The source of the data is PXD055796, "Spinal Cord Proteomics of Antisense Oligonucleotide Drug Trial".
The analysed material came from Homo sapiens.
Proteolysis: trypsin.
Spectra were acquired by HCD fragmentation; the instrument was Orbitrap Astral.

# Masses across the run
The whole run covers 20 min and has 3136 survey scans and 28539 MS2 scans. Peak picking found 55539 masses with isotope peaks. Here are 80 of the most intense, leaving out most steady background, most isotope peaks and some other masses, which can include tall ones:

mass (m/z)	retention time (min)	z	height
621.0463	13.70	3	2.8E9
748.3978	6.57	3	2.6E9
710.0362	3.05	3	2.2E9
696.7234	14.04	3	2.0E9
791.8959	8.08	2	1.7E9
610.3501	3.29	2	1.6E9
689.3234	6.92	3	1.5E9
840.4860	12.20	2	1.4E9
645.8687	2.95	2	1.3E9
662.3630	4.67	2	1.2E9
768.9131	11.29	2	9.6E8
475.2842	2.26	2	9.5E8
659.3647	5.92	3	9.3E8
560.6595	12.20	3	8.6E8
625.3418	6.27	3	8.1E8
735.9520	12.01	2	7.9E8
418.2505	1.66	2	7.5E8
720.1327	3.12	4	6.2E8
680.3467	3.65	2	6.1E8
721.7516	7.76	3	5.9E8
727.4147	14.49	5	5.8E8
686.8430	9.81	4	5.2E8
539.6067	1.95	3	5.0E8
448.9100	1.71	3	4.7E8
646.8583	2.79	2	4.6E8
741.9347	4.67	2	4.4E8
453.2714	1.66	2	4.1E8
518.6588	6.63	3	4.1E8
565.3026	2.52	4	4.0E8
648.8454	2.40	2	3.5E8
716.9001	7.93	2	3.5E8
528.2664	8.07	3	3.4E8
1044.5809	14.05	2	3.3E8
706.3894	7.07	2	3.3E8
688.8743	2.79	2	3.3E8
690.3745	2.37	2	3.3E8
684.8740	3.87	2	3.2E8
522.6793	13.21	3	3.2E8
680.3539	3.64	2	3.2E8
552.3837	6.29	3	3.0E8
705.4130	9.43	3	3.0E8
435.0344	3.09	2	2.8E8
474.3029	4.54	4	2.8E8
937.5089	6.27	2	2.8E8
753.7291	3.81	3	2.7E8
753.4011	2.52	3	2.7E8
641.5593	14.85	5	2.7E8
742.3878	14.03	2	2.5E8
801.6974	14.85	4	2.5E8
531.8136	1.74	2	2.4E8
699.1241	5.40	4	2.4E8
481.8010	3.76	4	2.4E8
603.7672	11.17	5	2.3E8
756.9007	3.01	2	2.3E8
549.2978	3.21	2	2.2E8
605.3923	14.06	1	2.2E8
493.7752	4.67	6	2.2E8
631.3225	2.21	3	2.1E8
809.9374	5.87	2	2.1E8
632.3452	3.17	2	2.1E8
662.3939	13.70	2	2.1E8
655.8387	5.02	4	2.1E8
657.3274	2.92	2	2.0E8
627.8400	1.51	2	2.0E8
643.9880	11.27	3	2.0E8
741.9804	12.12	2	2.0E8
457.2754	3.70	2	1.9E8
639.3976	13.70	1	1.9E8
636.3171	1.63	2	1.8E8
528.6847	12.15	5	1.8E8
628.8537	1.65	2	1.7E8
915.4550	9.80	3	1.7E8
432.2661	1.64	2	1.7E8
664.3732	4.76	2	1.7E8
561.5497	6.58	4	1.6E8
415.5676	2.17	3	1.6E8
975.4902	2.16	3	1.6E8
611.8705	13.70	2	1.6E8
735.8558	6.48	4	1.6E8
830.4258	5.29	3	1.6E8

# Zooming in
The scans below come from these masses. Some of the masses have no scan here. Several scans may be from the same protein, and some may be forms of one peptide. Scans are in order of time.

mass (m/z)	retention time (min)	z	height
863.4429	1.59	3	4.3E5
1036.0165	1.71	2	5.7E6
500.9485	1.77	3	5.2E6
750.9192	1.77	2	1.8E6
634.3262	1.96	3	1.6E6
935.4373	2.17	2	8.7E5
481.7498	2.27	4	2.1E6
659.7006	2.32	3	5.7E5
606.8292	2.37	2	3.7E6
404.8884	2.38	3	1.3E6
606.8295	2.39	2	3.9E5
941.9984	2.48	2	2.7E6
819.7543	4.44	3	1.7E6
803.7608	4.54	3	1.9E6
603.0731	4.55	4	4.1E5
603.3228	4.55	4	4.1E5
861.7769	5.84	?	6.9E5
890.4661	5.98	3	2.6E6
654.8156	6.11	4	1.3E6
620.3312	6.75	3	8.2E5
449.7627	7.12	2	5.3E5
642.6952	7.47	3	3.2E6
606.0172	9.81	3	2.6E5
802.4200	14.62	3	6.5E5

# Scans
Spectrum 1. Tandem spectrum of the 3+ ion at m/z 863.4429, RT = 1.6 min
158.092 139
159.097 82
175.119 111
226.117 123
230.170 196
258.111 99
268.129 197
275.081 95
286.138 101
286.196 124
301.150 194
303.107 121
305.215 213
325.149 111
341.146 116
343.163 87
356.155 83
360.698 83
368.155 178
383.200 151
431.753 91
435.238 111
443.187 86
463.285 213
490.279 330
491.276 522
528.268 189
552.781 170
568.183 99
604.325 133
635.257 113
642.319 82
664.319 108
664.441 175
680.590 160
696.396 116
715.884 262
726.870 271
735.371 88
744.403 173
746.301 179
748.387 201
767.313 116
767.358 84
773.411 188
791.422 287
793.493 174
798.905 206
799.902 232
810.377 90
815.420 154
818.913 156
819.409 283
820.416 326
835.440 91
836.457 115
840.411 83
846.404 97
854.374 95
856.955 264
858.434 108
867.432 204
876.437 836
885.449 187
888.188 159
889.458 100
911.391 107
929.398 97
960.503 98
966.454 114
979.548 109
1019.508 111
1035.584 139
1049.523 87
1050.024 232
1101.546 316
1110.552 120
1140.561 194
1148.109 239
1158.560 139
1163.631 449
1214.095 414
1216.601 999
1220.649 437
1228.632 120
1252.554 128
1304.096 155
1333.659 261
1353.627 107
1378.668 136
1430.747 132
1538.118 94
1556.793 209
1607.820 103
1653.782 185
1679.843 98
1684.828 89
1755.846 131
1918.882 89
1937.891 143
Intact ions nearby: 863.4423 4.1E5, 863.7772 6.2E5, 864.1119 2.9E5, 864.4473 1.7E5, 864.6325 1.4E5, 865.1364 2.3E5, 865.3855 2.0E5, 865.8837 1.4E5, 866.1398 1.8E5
Fragment ions:
y1 +R	175.119
y3 +GK[+304.2071]	664.441
y4 +E	793.493
y6 +GE	979.548
y6(2+)	490.279
y8 +PS	1163.631
y9 +G	1220.649
y11 +PP[+15.9949]	1430.747
y11(2+)	715.884
y12(2+) +G	744.403
y14(2+) +PQ	856.955
y15(2+) +G	885.449
y19(2+)	1049.523
b2 +[+304.2071]-GE	491.276
b3 +P[+15.9949]	604.325
b5 +GS	748.387
b6 +A	819.409
b7 +G	876.437
b9 +PQ	1101.546
b10 +G	1158.560
y1-NH3	158.092
y13-NH3(2+)	799.902
b7-H2O	858.434
b10-H2O	1140.561
a2	463.285
a6	791.422
int. AGP	226.117
int. GPP[+15.9949]	268.129
int. GPP[+15.9949]G	325.149
cleaved tag	305.215
Match: [+304.2071]-GEP[+15.9949]GSAGPQGPP[+15.9949]GPSGEEGK[+304.2071]R
How sure: 0.70
Alternative assignments: something else [0.30]

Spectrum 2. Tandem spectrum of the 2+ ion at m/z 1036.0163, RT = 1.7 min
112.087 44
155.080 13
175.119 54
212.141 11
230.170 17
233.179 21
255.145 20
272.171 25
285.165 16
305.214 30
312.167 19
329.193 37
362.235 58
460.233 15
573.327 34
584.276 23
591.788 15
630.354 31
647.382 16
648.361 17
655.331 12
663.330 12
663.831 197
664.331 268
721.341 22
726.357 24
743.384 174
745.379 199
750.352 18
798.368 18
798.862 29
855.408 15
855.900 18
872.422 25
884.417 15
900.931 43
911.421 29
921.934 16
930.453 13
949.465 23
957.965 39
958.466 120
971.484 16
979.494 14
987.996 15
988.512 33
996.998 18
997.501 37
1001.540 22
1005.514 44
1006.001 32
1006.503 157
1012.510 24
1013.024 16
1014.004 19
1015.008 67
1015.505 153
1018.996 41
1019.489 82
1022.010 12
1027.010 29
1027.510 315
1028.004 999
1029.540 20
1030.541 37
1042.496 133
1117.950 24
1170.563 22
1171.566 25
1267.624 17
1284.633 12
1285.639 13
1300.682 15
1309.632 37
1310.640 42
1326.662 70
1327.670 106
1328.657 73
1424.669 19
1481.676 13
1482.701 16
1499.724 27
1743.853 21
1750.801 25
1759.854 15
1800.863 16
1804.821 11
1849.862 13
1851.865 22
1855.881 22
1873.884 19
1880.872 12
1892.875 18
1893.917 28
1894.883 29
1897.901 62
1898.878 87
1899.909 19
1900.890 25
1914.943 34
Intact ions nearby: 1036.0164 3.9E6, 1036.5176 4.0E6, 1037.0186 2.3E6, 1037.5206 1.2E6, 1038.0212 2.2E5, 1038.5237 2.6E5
Fragment ions:
y1 +R	175.119
y2 +P	272.171
y3 +G	329.193
y4 +M	460.233
y7 +P[+15.9949]GL	743.384
y8 +E	872.422
y10 +P[+15.9949]G	1042.496
y13 +AGR	1326.662
y13(2+)	663.831
y17(2+)	855.408
b1 +[+304.2071]-G	362.235
b3 +PN	573.327
b4 +G	630.354
b5 +D	745.379
b8 +AGR	1029.540
b11 +P[+15.9949]GE	1328.657
b12(2+) +P[+15.9949]	721.341
y2-NH3	255.145
y3-NH3	312.167
y7-NH3	726.357
y13-NH3	1309.632
y16-NH3(2+)	798.368
b8-NH3	1012.510
b10-NH3(2+)	591.788
b11-H2O	1310.640
b12-NH3	1424.669
b13-NH3	1481.676
a8	1001.540
p-H2O(2+)	1027.010
p-NH3(2+)	1027.510
int. AGR	285.165
imm R-NH3	112.087
cleaved tag	305.214
y13(2+) iso1	664.331
y13 iso1	1327.670
Match: [+304.2071]-GPNGDAGRP[+15.9949]GEP[+15.9949]GLMGPR
How sure: 0.65
Alternative assignments: [+304.2071]-GPNGDAGRP[+15.9949]GEPGLM[+15.9949]GPR [0.05]; something else [0.30]
The fragments leave the site open.

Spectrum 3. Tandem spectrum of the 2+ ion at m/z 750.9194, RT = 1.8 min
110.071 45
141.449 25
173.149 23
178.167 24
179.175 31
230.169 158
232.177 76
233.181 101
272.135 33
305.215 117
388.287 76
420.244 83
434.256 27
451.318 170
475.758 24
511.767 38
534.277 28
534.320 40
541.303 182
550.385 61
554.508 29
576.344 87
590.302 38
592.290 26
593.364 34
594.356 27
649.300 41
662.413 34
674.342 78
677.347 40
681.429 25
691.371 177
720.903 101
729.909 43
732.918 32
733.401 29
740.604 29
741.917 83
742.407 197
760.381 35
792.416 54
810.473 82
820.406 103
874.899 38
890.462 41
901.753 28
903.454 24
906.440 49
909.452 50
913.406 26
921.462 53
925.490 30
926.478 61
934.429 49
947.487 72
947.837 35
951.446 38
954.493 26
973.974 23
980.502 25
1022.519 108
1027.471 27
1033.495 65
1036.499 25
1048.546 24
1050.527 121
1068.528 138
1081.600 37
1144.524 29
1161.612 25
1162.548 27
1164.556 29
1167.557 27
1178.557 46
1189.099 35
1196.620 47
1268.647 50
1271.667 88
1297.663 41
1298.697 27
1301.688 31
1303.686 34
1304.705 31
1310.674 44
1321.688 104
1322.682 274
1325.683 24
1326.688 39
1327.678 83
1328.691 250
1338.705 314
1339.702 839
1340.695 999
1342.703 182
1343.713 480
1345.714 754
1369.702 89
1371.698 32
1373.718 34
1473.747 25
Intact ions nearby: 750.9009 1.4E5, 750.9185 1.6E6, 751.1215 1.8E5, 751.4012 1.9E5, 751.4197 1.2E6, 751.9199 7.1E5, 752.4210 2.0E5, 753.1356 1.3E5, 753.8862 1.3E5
Fragment ions:
y1 +K[+304.2071]	451.318
y2 +V	550.385
y3 +M	681.429
y4 +E	810.473
y5 +D	925.490
y6 +R	1081.600
y6(2+)	541.303
b1 +[+304.2071]-D	420.244
b2 +R	576.344
b3 +D	691.371
b4 +E	820.406
b5 +M	951.446
b6 +V	1050.527
b3-NH3	674.342
b5-NH3	934.429
b6-NH3	1033.495
a4	792.416
a6	1022.519
p-H2O(2+)	741.917
p-NH3(2+)	742.407
cleaved tag	305.215
Match: [+304.2071]-DRDEMVK[+304.2071]
How sure: 0.99
Alternative assignments: nothing close

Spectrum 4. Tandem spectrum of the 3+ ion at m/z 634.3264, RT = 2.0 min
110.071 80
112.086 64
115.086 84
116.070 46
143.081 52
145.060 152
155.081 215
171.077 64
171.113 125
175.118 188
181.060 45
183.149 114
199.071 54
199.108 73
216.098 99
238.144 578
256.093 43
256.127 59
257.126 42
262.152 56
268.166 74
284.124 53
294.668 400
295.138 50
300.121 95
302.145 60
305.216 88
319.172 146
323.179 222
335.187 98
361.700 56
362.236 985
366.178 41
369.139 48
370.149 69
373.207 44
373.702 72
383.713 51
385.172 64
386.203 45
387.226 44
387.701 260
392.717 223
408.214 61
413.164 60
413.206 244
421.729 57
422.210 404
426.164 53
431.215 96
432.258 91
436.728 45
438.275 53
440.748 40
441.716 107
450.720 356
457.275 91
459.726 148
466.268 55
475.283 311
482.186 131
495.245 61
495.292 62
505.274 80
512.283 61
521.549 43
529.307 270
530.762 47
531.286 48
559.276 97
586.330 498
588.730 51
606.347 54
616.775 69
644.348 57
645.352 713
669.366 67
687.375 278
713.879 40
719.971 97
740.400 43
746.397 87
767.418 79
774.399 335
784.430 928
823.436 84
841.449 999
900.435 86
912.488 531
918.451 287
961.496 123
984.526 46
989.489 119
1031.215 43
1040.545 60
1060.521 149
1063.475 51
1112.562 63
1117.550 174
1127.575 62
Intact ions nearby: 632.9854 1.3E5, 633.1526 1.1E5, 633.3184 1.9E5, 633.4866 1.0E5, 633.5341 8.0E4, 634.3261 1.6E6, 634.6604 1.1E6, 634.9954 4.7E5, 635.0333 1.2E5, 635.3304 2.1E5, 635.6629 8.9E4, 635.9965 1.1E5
Fragment ions:
y1 +R	175.118
y2 +S	262.152
y3 +G	319.172
y4 +I	432.258
y5 +P	529.307
y6 +G	586.330
y7 +T	687.375
y8 +P	784.430
y8(2+)	392.717
y9 +G	841.449
y10 +A	912.488
y12 +GA	1040.545
y13 +S	1127.575
b1 +[+304.2071]-G	362.236
b2 +P[+15.9949]	475.283
b4 +P[+15.9949]G	645.352
b5 +E	774.399
b7 +SG	918.451
b8 +A	989.489
b9 +A	1060.521
b10 +G	1117.550
y3-NH3	302.145
y5-NH3	512.283
y7-H2O	669.366
y7-H2O(2+)	335.187
y8-NH3	767.418
y8-H2O(2+)	383.713
y9-H2O	823.436
b2-H2O	457.275
b7-H2O	900.435
a5	746.397
a8	961.496
int. AA-CO	115.086
int. AA	143.081
int. SG	145.060
int. GP	155.081
int. P[+15.9949]G	171.077
int. IG	171.113
int. PT	199.108
int. SGA	216.098
int. GPT	256.127
int. GAAG	257.126
int. GPI	268.166
int. P[+15.9949]P[+15.9949]G	284.124
int. P[+15.9949]GE	300.121
int. P[+15.9949]P[+15.9949]GE	413.164
int. PTGPI	466.268
imm R-NH3	112.086
cleaved tag	305.216
Match: [+304.2071]-GP[+15.9949]P[+15.9949]GESGAAGPTGPIGSR
How sure: 0.75
Alternative assignments: something else [0.25]

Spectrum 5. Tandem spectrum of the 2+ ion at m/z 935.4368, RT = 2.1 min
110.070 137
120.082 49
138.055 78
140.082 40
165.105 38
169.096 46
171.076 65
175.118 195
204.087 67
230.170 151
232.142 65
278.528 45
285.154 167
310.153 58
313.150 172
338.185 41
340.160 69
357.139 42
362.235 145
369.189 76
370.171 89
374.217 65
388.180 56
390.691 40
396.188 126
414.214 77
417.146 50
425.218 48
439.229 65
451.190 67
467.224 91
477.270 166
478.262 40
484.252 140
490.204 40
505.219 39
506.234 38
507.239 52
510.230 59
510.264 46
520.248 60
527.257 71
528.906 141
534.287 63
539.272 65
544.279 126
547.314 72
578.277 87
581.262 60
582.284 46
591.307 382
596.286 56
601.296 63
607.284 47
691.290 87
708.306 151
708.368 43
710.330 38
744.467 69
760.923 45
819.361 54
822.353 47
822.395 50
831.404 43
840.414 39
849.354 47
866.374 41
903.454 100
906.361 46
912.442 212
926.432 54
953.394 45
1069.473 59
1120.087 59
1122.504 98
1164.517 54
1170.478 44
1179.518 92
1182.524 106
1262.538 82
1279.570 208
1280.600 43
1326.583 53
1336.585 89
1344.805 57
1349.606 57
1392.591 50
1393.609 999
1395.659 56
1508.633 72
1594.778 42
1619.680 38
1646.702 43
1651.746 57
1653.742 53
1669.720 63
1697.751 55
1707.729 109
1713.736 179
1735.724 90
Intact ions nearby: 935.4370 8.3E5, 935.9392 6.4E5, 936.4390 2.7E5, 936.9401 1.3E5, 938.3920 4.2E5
Fragment ions: none made
Match: no peptide assigned

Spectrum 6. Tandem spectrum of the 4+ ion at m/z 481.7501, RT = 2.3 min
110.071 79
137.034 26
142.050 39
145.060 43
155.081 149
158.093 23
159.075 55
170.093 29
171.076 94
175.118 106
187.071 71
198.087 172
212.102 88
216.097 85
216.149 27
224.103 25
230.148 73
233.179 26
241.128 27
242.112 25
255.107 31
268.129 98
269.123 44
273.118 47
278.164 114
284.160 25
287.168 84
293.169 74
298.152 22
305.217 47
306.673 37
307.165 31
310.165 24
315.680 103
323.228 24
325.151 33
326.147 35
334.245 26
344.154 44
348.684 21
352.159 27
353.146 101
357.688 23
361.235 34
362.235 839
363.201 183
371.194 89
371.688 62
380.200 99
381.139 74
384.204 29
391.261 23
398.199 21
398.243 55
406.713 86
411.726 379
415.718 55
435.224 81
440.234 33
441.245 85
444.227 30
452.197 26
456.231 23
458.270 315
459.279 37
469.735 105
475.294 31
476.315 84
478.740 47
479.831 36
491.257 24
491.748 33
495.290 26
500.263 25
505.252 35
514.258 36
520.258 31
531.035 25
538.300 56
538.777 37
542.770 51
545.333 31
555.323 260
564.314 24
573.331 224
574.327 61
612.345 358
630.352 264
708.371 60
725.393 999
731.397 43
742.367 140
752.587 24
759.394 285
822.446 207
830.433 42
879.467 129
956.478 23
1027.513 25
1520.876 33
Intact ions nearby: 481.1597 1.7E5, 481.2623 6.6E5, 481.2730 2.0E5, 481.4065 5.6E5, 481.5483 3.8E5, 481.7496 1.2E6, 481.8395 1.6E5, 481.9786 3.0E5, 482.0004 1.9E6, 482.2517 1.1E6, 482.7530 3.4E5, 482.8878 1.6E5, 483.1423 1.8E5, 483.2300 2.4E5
Fragment ions:
y1 +R	175.118
y4 +P[+15.9949]GL	458.270
y5 +P	555.323
y5(2+)	278.164
y6 +G	612.345
y6(2+)	306.673
y7 +P[+15.9949]	725.393
y7(2+)	363.201
y8 +P	822.446
y8(2+)	411.726
y9 +G	879.467
y9(2+)	440.234
b1 +[+304.2071]-G	362.235
b3 +PN	573.331
b4 +G	630.352
b5 +E	759.394
b6 +A	830.433
y1-NH3	158.093
y4-NH3	441.245
y5-NH3	538.300
y7-NH3	708.371
y12-H2O(2+)	538.777
b5-NH3	742.367
b8-H2O	956.478
b9-H2O	1027.513
a3	545.333
a5	731.397
int. GS	145.060
int. GP	155.081
int. SA	159.075
int. P[+15.9949]G	171.076
int. GE	187.071
int. AGS-H2O	198.087
int. PN	212.102
int. AGS	216.097
int. GPP[+15.9949]	268.129
int. PNG	269.123
int. GSAG	273.118
int. P[+15.9949]GL	284.160
int. GPP[+15.9949]G	325.151
Match: [+304.2071]-GPNGEAGSAGPP[+15.9949]GPP[+15.9949]GLR
How sure: 0.75
Alternative assignments: something else [0.25]

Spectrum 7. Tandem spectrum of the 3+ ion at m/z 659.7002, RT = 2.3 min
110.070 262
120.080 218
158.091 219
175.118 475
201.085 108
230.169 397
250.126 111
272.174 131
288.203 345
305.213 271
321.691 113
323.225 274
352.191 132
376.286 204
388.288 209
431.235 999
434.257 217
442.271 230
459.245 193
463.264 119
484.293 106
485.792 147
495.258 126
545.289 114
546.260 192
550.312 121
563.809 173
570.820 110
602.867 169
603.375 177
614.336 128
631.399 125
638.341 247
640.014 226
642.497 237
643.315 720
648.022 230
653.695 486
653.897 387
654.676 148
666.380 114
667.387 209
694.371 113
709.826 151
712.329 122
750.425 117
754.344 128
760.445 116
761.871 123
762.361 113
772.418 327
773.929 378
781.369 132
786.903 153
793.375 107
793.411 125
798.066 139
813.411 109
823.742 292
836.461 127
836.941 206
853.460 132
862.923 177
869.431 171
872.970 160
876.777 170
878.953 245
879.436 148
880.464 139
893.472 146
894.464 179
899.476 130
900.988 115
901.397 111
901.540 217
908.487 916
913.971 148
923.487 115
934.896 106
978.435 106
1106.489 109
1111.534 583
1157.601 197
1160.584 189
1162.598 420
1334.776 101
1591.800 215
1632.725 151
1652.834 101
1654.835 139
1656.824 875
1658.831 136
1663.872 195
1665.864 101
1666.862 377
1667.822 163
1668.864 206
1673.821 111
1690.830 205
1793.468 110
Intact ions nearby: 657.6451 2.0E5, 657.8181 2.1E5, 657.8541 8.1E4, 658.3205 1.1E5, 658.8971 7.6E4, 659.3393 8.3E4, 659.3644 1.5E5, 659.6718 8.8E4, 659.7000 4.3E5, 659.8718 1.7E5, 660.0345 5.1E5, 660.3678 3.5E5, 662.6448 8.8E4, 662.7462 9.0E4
Fragment ions:
y1 +R	175.118
y4 +AQG	431.235
y5 +D	546.260
y6 +P	643.315
y8 +EE	901.397
y10 +PL	1111.534
y11(2+) +K[+304.2071]	772.418
b1 +[+304.2071]-E	434.257
b5(2+)	603.375
b6 +E	1334.776
b8(2+) +PD	773.929
y1-NH3	158.091
y7-H2O	754.344
b11-NH3(2+)	893.472
p-H2O(3+)	653.695
cleaved tag	305.213
Match: [+304.2071]-EK[+304.2071]PLEEPDAQGR
How sure: 0.99
Alternative assignments: nothing close

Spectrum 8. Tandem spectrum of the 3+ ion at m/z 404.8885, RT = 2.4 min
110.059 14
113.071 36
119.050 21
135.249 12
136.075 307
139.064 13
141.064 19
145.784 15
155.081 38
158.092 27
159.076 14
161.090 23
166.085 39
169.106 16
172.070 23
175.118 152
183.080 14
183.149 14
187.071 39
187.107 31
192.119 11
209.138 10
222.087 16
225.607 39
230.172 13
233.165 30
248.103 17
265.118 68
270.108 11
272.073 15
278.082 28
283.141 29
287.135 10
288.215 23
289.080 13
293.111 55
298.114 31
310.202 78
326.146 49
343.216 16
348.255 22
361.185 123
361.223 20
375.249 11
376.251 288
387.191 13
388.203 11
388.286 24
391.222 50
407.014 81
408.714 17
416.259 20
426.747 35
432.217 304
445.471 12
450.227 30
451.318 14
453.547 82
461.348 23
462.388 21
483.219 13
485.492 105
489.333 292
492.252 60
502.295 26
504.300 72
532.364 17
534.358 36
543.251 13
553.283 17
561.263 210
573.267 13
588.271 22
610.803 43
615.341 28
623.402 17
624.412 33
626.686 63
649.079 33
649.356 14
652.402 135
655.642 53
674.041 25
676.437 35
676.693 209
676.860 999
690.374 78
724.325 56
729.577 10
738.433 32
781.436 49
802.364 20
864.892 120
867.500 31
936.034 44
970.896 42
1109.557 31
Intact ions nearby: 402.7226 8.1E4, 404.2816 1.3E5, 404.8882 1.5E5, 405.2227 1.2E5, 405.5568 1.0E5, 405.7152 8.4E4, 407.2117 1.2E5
Fragment ions:
y1 +R	175.118
y3 +GE	361.185
y4 +A	432.217
y5 +E	561.263
y6 +Y	724.325
b1 +[+304.2071]-A	376.251
b2 +L	489.333
b3 +Y	652.402
b4 +E	781.436
y1-NH3	158.092
y2-NH3	287.135
y5-H2O	543.251
a1	348.255
a2	461.348
a3	624.412
imm Y	136.075
Match: [+304.2071]-ALYEAGER
How sure: 0.99
Alternative assignments: nothing close

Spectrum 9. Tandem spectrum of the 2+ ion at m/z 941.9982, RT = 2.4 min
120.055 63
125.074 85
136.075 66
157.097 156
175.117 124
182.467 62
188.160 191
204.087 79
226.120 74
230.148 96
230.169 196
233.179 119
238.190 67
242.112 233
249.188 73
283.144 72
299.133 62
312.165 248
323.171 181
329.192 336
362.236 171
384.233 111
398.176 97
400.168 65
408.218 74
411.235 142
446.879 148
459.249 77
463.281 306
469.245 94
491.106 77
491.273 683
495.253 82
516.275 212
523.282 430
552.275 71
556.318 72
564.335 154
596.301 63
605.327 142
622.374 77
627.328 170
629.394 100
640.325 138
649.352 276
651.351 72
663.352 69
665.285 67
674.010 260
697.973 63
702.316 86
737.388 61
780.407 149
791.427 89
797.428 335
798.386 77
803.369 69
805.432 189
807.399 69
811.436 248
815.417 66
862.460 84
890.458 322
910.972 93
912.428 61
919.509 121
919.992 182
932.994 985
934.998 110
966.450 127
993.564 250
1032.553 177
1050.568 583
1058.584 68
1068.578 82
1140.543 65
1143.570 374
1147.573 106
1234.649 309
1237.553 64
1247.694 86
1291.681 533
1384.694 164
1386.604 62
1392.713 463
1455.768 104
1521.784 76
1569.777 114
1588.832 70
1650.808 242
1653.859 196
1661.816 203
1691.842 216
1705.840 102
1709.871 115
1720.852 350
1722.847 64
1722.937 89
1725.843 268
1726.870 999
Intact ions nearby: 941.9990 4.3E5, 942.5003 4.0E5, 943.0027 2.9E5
Fragment ions:
y1 +R	175.117
y3 +GP	329.192
y6 +GAV	556.318
y9 +GP[+15.9949]A	797.428
y11 +PV	993.564
y12 +G	1050.568
y14 +PS	1234.649
y15 +G	1291.681
y16 +T	1392.713
y17 +E	1521.784
b1 +[+304.2071]-G	362.236
b2 +E	491.273
b4 +TG	649.352
b7 +PSG	890.458
b13	1384.694
b14 +A	1455.768
y3-NH3	312.165
y4-NH3	411.235
y9-NH3	780.407
b6-H2O	815.417
b9-H2O	1068.578
a2	463.281
a3	564.335
a7	862.460
p-H2O(2+)	932.994
int. VG	157.097
int. GPS	242.112
int. GPSG	299.133
int. PSGPVG	495.253
Match: [+304.2071]-GETGPSGPVGP[+15.9949]AGAVGPR
How sure: 0.70
Alternative assignments: something else [0.30]

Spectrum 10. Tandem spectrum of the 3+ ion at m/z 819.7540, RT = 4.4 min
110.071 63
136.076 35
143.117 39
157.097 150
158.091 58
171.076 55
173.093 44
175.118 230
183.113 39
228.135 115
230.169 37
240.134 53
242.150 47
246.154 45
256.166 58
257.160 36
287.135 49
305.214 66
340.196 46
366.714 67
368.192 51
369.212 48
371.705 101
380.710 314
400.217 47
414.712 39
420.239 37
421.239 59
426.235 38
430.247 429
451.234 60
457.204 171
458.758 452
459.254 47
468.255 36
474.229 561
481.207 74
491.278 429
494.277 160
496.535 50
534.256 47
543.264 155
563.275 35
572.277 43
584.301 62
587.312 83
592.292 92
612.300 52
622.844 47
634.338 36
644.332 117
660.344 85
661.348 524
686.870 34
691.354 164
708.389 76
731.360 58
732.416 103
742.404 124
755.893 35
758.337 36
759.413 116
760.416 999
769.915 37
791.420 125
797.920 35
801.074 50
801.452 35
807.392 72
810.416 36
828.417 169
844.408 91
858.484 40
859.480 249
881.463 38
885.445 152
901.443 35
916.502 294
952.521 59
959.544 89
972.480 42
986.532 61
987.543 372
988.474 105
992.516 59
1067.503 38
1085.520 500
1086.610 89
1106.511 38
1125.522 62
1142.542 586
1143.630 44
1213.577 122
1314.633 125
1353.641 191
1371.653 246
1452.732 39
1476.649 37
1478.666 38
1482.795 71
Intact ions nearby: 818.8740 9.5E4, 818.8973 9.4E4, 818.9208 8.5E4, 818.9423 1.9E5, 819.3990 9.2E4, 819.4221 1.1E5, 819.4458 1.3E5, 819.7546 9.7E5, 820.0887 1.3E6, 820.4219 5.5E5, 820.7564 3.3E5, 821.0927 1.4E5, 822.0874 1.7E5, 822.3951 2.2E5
Fragment ions:
y1 +R	175.118
y4 +P[+15.9949]GE	474.229
y5 +L	587.312
y6 +G	644.332
y7 +S	731.360
y8 +P	828.417
y8(2+)	414.712
y9 +G	885.445
y10 +S	972.480
y11 +P[+15.9949]	1085.520
y11(2+)	543.264
y12 +G	1142.542
y13 +A	1213.577
y14 +T	1314.633
y15 +G	1371.653
b2 +[+304.2071]-GE	491.278
b4 +P[+15.9949]G	661.348
b5 +V	760.416
b6 +V	859.480
b7 +G	916.502
b8 +A	987.543
b9 +V	1086.610
b10 +G	1143.630
y1-NH3	158.091
y2-NH3	287.135
y4-NH3	457.204
y8-H2O	810.416
y11-H2O	1067.503
y11-H2O(2+)	534.256
y12-NH3	1125.522
y15-H2O	1353.641
b5-H2O	742.404
a5	732.416
a8	959.544
int. GV	157.097
int. P[+15.9949]G	171.076
int. TA	173.093
int. VGA	228.135
int. GVV	256.166
int. P[+15.9949]GVV	369.212
int. P[+15.9949]GVVG	426.235
cleaved tag	305.214
Match: [+304.2071]-GEP[+15.9949]GVVGAVGTAGP[+15.9949]SGPSGLP[+15.9949]GER
How sure: 0.75
Alternative assignments: something else [0.25]

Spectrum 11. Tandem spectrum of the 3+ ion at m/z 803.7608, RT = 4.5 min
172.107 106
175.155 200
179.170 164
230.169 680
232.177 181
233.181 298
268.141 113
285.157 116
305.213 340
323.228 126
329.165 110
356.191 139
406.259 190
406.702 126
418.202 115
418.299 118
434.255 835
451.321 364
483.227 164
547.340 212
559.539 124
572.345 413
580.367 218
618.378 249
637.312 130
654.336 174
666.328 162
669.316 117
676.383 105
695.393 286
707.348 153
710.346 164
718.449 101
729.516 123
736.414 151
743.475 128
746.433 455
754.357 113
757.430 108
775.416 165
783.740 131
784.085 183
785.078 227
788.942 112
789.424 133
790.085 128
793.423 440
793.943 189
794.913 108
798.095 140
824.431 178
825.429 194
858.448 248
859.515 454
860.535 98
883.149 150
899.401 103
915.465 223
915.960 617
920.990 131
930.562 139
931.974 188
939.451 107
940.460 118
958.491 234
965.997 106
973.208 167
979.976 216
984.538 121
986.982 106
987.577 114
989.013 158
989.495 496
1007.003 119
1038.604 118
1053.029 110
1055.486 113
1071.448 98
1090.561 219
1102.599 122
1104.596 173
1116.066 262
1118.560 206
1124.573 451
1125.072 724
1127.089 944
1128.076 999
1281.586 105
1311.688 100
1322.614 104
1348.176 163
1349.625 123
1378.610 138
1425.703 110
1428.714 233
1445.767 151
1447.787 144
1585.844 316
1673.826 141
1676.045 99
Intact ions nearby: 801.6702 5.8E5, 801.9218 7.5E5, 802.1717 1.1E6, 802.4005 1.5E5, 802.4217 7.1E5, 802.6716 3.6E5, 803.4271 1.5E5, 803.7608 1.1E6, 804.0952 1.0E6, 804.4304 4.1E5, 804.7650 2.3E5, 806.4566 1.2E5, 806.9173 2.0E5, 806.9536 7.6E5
Fragment ions:
y1 +K[+304.2071]	451.321
y2 +E	580.367
y3 +D	695.393
y4 +E	824.431
y5 +D	939.451
y14(2+)	931.974
b1 +[+304.2071]-E	434.255
b2 +L	547.340
b3 +A	618.378
b4 +Q	746.433
b5 +I	859.515
b6 +A	930.562
b7 +G	987.577
b8(2+) +R	572.345
b12	1585.844
b12(2+)	793.423
b14(2+) +ED	915.465
b15(2+) +E	979.976
a1	406.259
p-NH3(3+)	798.095
cleaved tag	305.213
y5 iso1	940.460
Match: [+304.2071]-ELAQIAGRPTEDEDEK[+304.2071]
How sure: 0.99
Alternative assignments: nothing close

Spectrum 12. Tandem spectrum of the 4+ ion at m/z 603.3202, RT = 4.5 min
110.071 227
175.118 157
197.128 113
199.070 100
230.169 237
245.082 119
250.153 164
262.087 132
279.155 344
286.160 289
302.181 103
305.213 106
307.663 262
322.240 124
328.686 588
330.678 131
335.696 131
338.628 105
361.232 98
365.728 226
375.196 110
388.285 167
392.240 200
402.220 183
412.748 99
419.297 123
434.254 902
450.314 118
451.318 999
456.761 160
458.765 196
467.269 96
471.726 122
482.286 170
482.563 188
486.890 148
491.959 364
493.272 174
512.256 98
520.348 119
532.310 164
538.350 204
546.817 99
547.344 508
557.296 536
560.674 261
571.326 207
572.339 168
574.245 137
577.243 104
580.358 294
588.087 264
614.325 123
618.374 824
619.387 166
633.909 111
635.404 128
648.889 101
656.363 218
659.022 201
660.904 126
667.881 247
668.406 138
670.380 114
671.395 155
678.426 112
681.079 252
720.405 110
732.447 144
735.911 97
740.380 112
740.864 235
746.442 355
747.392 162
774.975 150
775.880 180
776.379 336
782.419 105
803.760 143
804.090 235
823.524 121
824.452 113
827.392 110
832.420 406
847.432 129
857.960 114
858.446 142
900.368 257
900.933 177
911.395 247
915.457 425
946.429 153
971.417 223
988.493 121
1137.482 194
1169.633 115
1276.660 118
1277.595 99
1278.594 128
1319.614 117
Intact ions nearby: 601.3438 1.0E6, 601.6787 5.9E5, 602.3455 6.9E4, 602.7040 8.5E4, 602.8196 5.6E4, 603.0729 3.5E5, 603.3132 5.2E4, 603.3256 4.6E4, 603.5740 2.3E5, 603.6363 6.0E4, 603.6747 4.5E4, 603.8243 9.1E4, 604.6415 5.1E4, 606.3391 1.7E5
Fragment ions:
y1 +K[+304.2071]	451.318
y2 +E	580.358
y11(2+)	775.880
y12(2+) +I	832.420
b1 +[+304.2071]-E	434.254
b2 +L	547.344
b3 +A	618.374
b4 +Q	746.442
b8(2+)	572.339
b10(2+) +PT	671.395
b11(2+) +E	735.911
b14(2+) +DED	915.457
p(3+)	803.760
cleaved tag	305.213
y11(2+) iso1	776.379
p(3+) iso1	804.090
Match: [+304.2071]-ELAQIAGRPTEDEDEK[+304.2071] picked at isotope +1
How sure: 0.90
Alternative assignments: nothing close

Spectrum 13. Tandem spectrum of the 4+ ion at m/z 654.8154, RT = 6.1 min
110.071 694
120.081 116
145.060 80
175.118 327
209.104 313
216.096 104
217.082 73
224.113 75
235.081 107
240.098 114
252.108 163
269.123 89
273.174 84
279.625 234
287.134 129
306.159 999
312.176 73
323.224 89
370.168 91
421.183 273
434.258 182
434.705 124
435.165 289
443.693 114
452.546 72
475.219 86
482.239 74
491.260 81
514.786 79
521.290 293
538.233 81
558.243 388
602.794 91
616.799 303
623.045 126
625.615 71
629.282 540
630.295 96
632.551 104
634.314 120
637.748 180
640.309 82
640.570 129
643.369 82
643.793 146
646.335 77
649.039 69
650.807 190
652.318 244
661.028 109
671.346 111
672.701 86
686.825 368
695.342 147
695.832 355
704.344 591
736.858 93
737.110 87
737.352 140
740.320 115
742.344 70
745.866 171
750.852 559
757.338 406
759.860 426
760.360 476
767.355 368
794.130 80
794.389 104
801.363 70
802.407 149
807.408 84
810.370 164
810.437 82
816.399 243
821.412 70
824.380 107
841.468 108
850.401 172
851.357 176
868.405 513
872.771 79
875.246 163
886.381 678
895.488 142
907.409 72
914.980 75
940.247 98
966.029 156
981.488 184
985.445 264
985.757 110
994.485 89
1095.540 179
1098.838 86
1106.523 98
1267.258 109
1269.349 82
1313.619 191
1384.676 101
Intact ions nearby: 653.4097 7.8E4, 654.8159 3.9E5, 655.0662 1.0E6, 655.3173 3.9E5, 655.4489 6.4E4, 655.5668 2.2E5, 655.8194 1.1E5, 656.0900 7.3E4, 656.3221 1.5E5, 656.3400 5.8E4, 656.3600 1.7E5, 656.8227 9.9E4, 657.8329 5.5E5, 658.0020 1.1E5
Fragment ions:
y1 +R	175.118
y2 +M	306.159
y3 +D	421.183
y4 +H	558.243
y4(2+)	279.625
y5 +A	629.282
y6 +Q	757.338
y7 +E	886.381
y7(2+)	443.693
y8 +V	985.445
y11 +SQL	1313.619
y12 +A	1384.676
b1 +[+304.2071]-E	434.258
b2 +S	521.290
b3 +M	652.318
b4 +D	767.355
b5 +T	868.405
b6 +I	981.488
b7 +N	1095.540
b8(2+) +H	616.799
b10(2+) +AS	695.832
b11(2+) +Q	759.860
b12(2+) +L	816.399
b15(2+) +VEQ	994.485
y6-NH3	740.320
y6-H2O(2+)	370.168
b3-H2O	634.314
b5-H2O	850.401
b9-NH3(2+)	643.793
b10-H2O(2+)	686.825
b11-H2O(2+)	750.852
b12-H2O(2+)	807.408
int. HA	209.104
int. SQ	216.096
int. DT	217.082
int. NH-CO	224.113
int. NH	252.108
int. ASQ-H2O	269.123
int. ASQ	287.134
imm H	110.071
b11(2+) iso1	760.360
Match: [+304.2071]-ESMDTINHASQLVEQAHDMR
How sure: 0.99
Alternative assignments: nothing close

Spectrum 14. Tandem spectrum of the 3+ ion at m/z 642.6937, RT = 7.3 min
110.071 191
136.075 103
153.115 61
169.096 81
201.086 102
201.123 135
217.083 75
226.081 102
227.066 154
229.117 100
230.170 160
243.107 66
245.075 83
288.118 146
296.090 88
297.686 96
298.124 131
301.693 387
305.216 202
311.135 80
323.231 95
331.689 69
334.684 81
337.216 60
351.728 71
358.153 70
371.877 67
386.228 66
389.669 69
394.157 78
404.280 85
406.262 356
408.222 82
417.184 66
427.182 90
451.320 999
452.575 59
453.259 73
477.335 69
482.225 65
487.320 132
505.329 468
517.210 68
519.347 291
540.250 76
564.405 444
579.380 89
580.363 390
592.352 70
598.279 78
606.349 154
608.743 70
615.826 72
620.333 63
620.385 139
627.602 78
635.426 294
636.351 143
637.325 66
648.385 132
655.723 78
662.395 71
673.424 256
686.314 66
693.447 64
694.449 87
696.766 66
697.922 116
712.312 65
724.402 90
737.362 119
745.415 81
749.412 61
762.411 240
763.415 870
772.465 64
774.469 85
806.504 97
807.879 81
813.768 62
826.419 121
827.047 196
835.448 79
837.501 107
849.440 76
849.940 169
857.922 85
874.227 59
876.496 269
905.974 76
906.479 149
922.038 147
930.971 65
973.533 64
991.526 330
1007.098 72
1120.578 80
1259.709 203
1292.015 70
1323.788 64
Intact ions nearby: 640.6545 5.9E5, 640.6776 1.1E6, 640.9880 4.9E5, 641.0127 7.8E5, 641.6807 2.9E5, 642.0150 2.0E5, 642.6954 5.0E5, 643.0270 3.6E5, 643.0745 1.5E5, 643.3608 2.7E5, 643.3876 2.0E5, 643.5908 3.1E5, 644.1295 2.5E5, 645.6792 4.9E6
Fragment ions:
y1 +K[+304.2071]	451.320
y2 +L	564.405
y4 +NQ	806.504
b1 +[+304.2071]-T	406.262
b2 +I	519.347
b3 +E	648.385
b4 +D	763.415
b5 +L	876.496
b6 +D	991.526
b7 +E	1120.578
cleaved tag	305.216
Match: [+304.2071]-TIEDLDENQLK[+304.2071]
How sure: 0.99
Alternative assignments: nothing close

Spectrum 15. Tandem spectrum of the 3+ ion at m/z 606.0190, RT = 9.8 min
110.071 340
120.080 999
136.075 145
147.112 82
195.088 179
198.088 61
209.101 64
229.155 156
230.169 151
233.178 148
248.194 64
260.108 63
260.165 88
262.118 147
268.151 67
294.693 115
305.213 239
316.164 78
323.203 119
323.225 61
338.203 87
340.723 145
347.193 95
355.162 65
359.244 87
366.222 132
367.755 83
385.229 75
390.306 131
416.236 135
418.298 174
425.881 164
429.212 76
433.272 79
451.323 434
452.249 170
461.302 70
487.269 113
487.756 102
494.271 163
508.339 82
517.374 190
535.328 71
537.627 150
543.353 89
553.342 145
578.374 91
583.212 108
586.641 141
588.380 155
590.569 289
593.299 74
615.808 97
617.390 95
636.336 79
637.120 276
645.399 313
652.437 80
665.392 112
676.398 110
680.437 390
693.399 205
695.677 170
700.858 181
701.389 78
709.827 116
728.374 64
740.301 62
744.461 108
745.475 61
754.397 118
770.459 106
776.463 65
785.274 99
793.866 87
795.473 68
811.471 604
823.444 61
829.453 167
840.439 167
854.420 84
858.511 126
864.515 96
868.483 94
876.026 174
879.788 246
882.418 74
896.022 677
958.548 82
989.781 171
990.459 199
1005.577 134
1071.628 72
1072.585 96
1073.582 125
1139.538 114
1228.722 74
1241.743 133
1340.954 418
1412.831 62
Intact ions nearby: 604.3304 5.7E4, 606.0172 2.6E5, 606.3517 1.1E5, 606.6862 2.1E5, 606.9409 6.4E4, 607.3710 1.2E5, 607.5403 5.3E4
Fragment ions:
y1 +K[+304.2071]	451.323
y2 +H	588.380
y2(2+)	294.693
y3 +G	645.399
y3(2+)	323.203
y4 +V	744.461
y5 +N	858.511
y6 +F	1005.577
b1 +[+304.2071]-L	418.298
b2 +V	517.374
b3 +Y	680.437
b4 +M	811.471
b5 +F	958.548
b6 +N	1072.585
a1	390.306
a3	652.437
imm H	110.071
imm F	120.080
imm Y	136.075
cleaved tag	305.213
b6 iso1	1073.582
Match: [+304.2071]-LVYMFNVGHK[+304.2071]
How sure: 0.99
Alternative assignments: nothing close

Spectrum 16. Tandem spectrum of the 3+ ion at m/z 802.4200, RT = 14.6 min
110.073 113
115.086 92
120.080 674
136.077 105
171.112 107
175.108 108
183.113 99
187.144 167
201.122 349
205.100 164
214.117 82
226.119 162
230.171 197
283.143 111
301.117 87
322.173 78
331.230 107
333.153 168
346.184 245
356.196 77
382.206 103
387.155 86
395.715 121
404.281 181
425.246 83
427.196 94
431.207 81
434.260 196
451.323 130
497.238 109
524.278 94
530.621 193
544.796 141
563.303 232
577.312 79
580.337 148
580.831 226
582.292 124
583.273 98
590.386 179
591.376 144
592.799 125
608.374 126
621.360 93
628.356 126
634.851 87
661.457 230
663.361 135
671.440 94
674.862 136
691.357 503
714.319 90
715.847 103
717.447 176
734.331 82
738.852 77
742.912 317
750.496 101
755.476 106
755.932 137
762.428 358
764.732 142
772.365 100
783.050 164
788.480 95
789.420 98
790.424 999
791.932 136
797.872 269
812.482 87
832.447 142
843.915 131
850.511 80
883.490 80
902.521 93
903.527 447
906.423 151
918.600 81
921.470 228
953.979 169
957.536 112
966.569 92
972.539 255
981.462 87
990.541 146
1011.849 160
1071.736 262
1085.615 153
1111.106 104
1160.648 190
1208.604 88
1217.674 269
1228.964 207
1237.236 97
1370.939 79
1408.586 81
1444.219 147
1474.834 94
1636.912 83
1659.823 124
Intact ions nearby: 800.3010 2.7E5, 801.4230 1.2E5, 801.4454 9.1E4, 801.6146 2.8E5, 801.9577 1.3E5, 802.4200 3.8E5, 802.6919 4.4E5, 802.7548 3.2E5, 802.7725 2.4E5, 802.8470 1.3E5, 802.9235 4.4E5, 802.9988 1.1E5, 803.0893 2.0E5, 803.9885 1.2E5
Fragment ions:
y2 +GV	175.108
y3 +F	322.173
b1 +[+304.2071]-E	434.260
b2 +E	563.303
b3 +Q	691.357
b4 +V	790.424
b5 +I	903.527
b6 +S	990.541
b8 +LG	1160.648
b6-H2O	972.539
b7-H2O	1085.615
a3	663.361
a4	762.428
int. GEN	301.117
int. GPQV	382.206
int. PQVAEG	582.292
imm F	120.080
Match: [+304.2071]-EEQVISLGPQVAEGENVFGV
How sure: 0.90
Alternative assignments: nothing close

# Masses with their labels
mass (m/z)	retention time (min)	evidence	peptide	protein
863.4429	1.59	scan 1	[+304.2071]-GEP[+15.9949]GSAGPQGPP[+15.9949]GPSGEEGK[+304.2071]R (uncertain)	COL1A2, if the peptide is right
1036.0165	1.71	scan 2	[+304.2071]-GPNGDAGRP[+15.9949]GEP[+15.9949]GLMGPR (uncertain)	COL1A2, if the peptide is right
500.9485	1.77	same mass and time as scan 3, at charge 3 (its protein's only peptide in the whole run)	[+304.2071]-DRDEMVK[+304.2071]	ATP2B2 (rests on one peptide)
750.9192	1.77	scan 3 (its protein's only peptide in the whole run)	[+304.2071]-DRDEMVK[+304.2071]	ATP2B2 (rests on one peptide)
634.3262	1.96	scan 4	[+304.2071]-GP[+15.9949]P[+15.9949]GESGAAGPTGPIGSR (uncertain)	COL1A2, if the peptide is right
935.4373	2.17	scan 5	no label	-
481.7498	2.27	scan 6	[+304.2071]-GPNGEAGSAGPP[+15.9949]GPP[+15.9949]GLR (uncertain)	COL1A2, if the peptide is right
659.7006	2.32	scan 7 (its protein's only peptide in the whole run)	[+304.2071]-EK[+304.2071]PLEEPDAQGR	DIDO1 (rests on one peptide)
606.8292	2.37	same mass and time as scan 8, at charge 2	[+304.2071]-ALYEAGER	ANXA1
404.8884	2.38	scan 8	[+304.2071]-ALYEAGER	ANXA1
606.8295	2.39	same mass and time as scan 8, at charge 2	[+304.2071]-ALYEAGER	ANXA1
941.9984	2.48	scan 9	[+304.2071]-GETGPSGPVGP[+15.9949]AGAVGPR (uncertain)	COL1A2, if the peptide is right
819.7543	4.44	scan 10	[+304.2071]-GEP[+15.9949]GVVGAVGTAGP[+15.9949]SGPSGLP[+15.9949]GER (uncertain)	COL1A2, if the peptide is right
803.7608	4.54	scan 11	[+304.2071]-ELAQIAGRPTEDEDEK[+304.2071]	PPM1G
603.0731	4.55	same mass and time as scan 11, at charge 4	[+304.2071]-ELAQIAGRPTEDEDEK[+304.2071]	PPM1G
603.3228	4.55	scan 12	[+304.2071]-ELAQIAGRPTEDEDEK[+304.2071] picked at isotope +1	PPM1G
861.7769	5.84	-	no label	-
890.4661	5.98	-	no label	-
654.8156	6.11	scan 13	[+304.2071]-ESMDTINHASQLVEQAHDMR	LAMA4
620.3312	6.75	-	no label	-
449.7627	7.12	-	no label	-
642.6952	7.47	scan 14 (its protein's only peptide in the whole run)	[+304.2071]-TIEDLDENQLK[+304.2071]	ARMT1 (rests on one peptide)
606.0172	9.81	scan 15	[+304.2071]-LVYMFNVGHK[+304.2071]	LAMA4
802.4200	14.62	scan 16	[+304.2071]-EEQVISLGPQVAEGENVFGV	RPS14

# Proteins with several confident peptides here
- Scans 13 and 15: 2 peptides of Laminin subunit alpha-4 (LAMA4, Q16363). These scans cover residues 373-392 and 1529-1538 of its 1823 residues.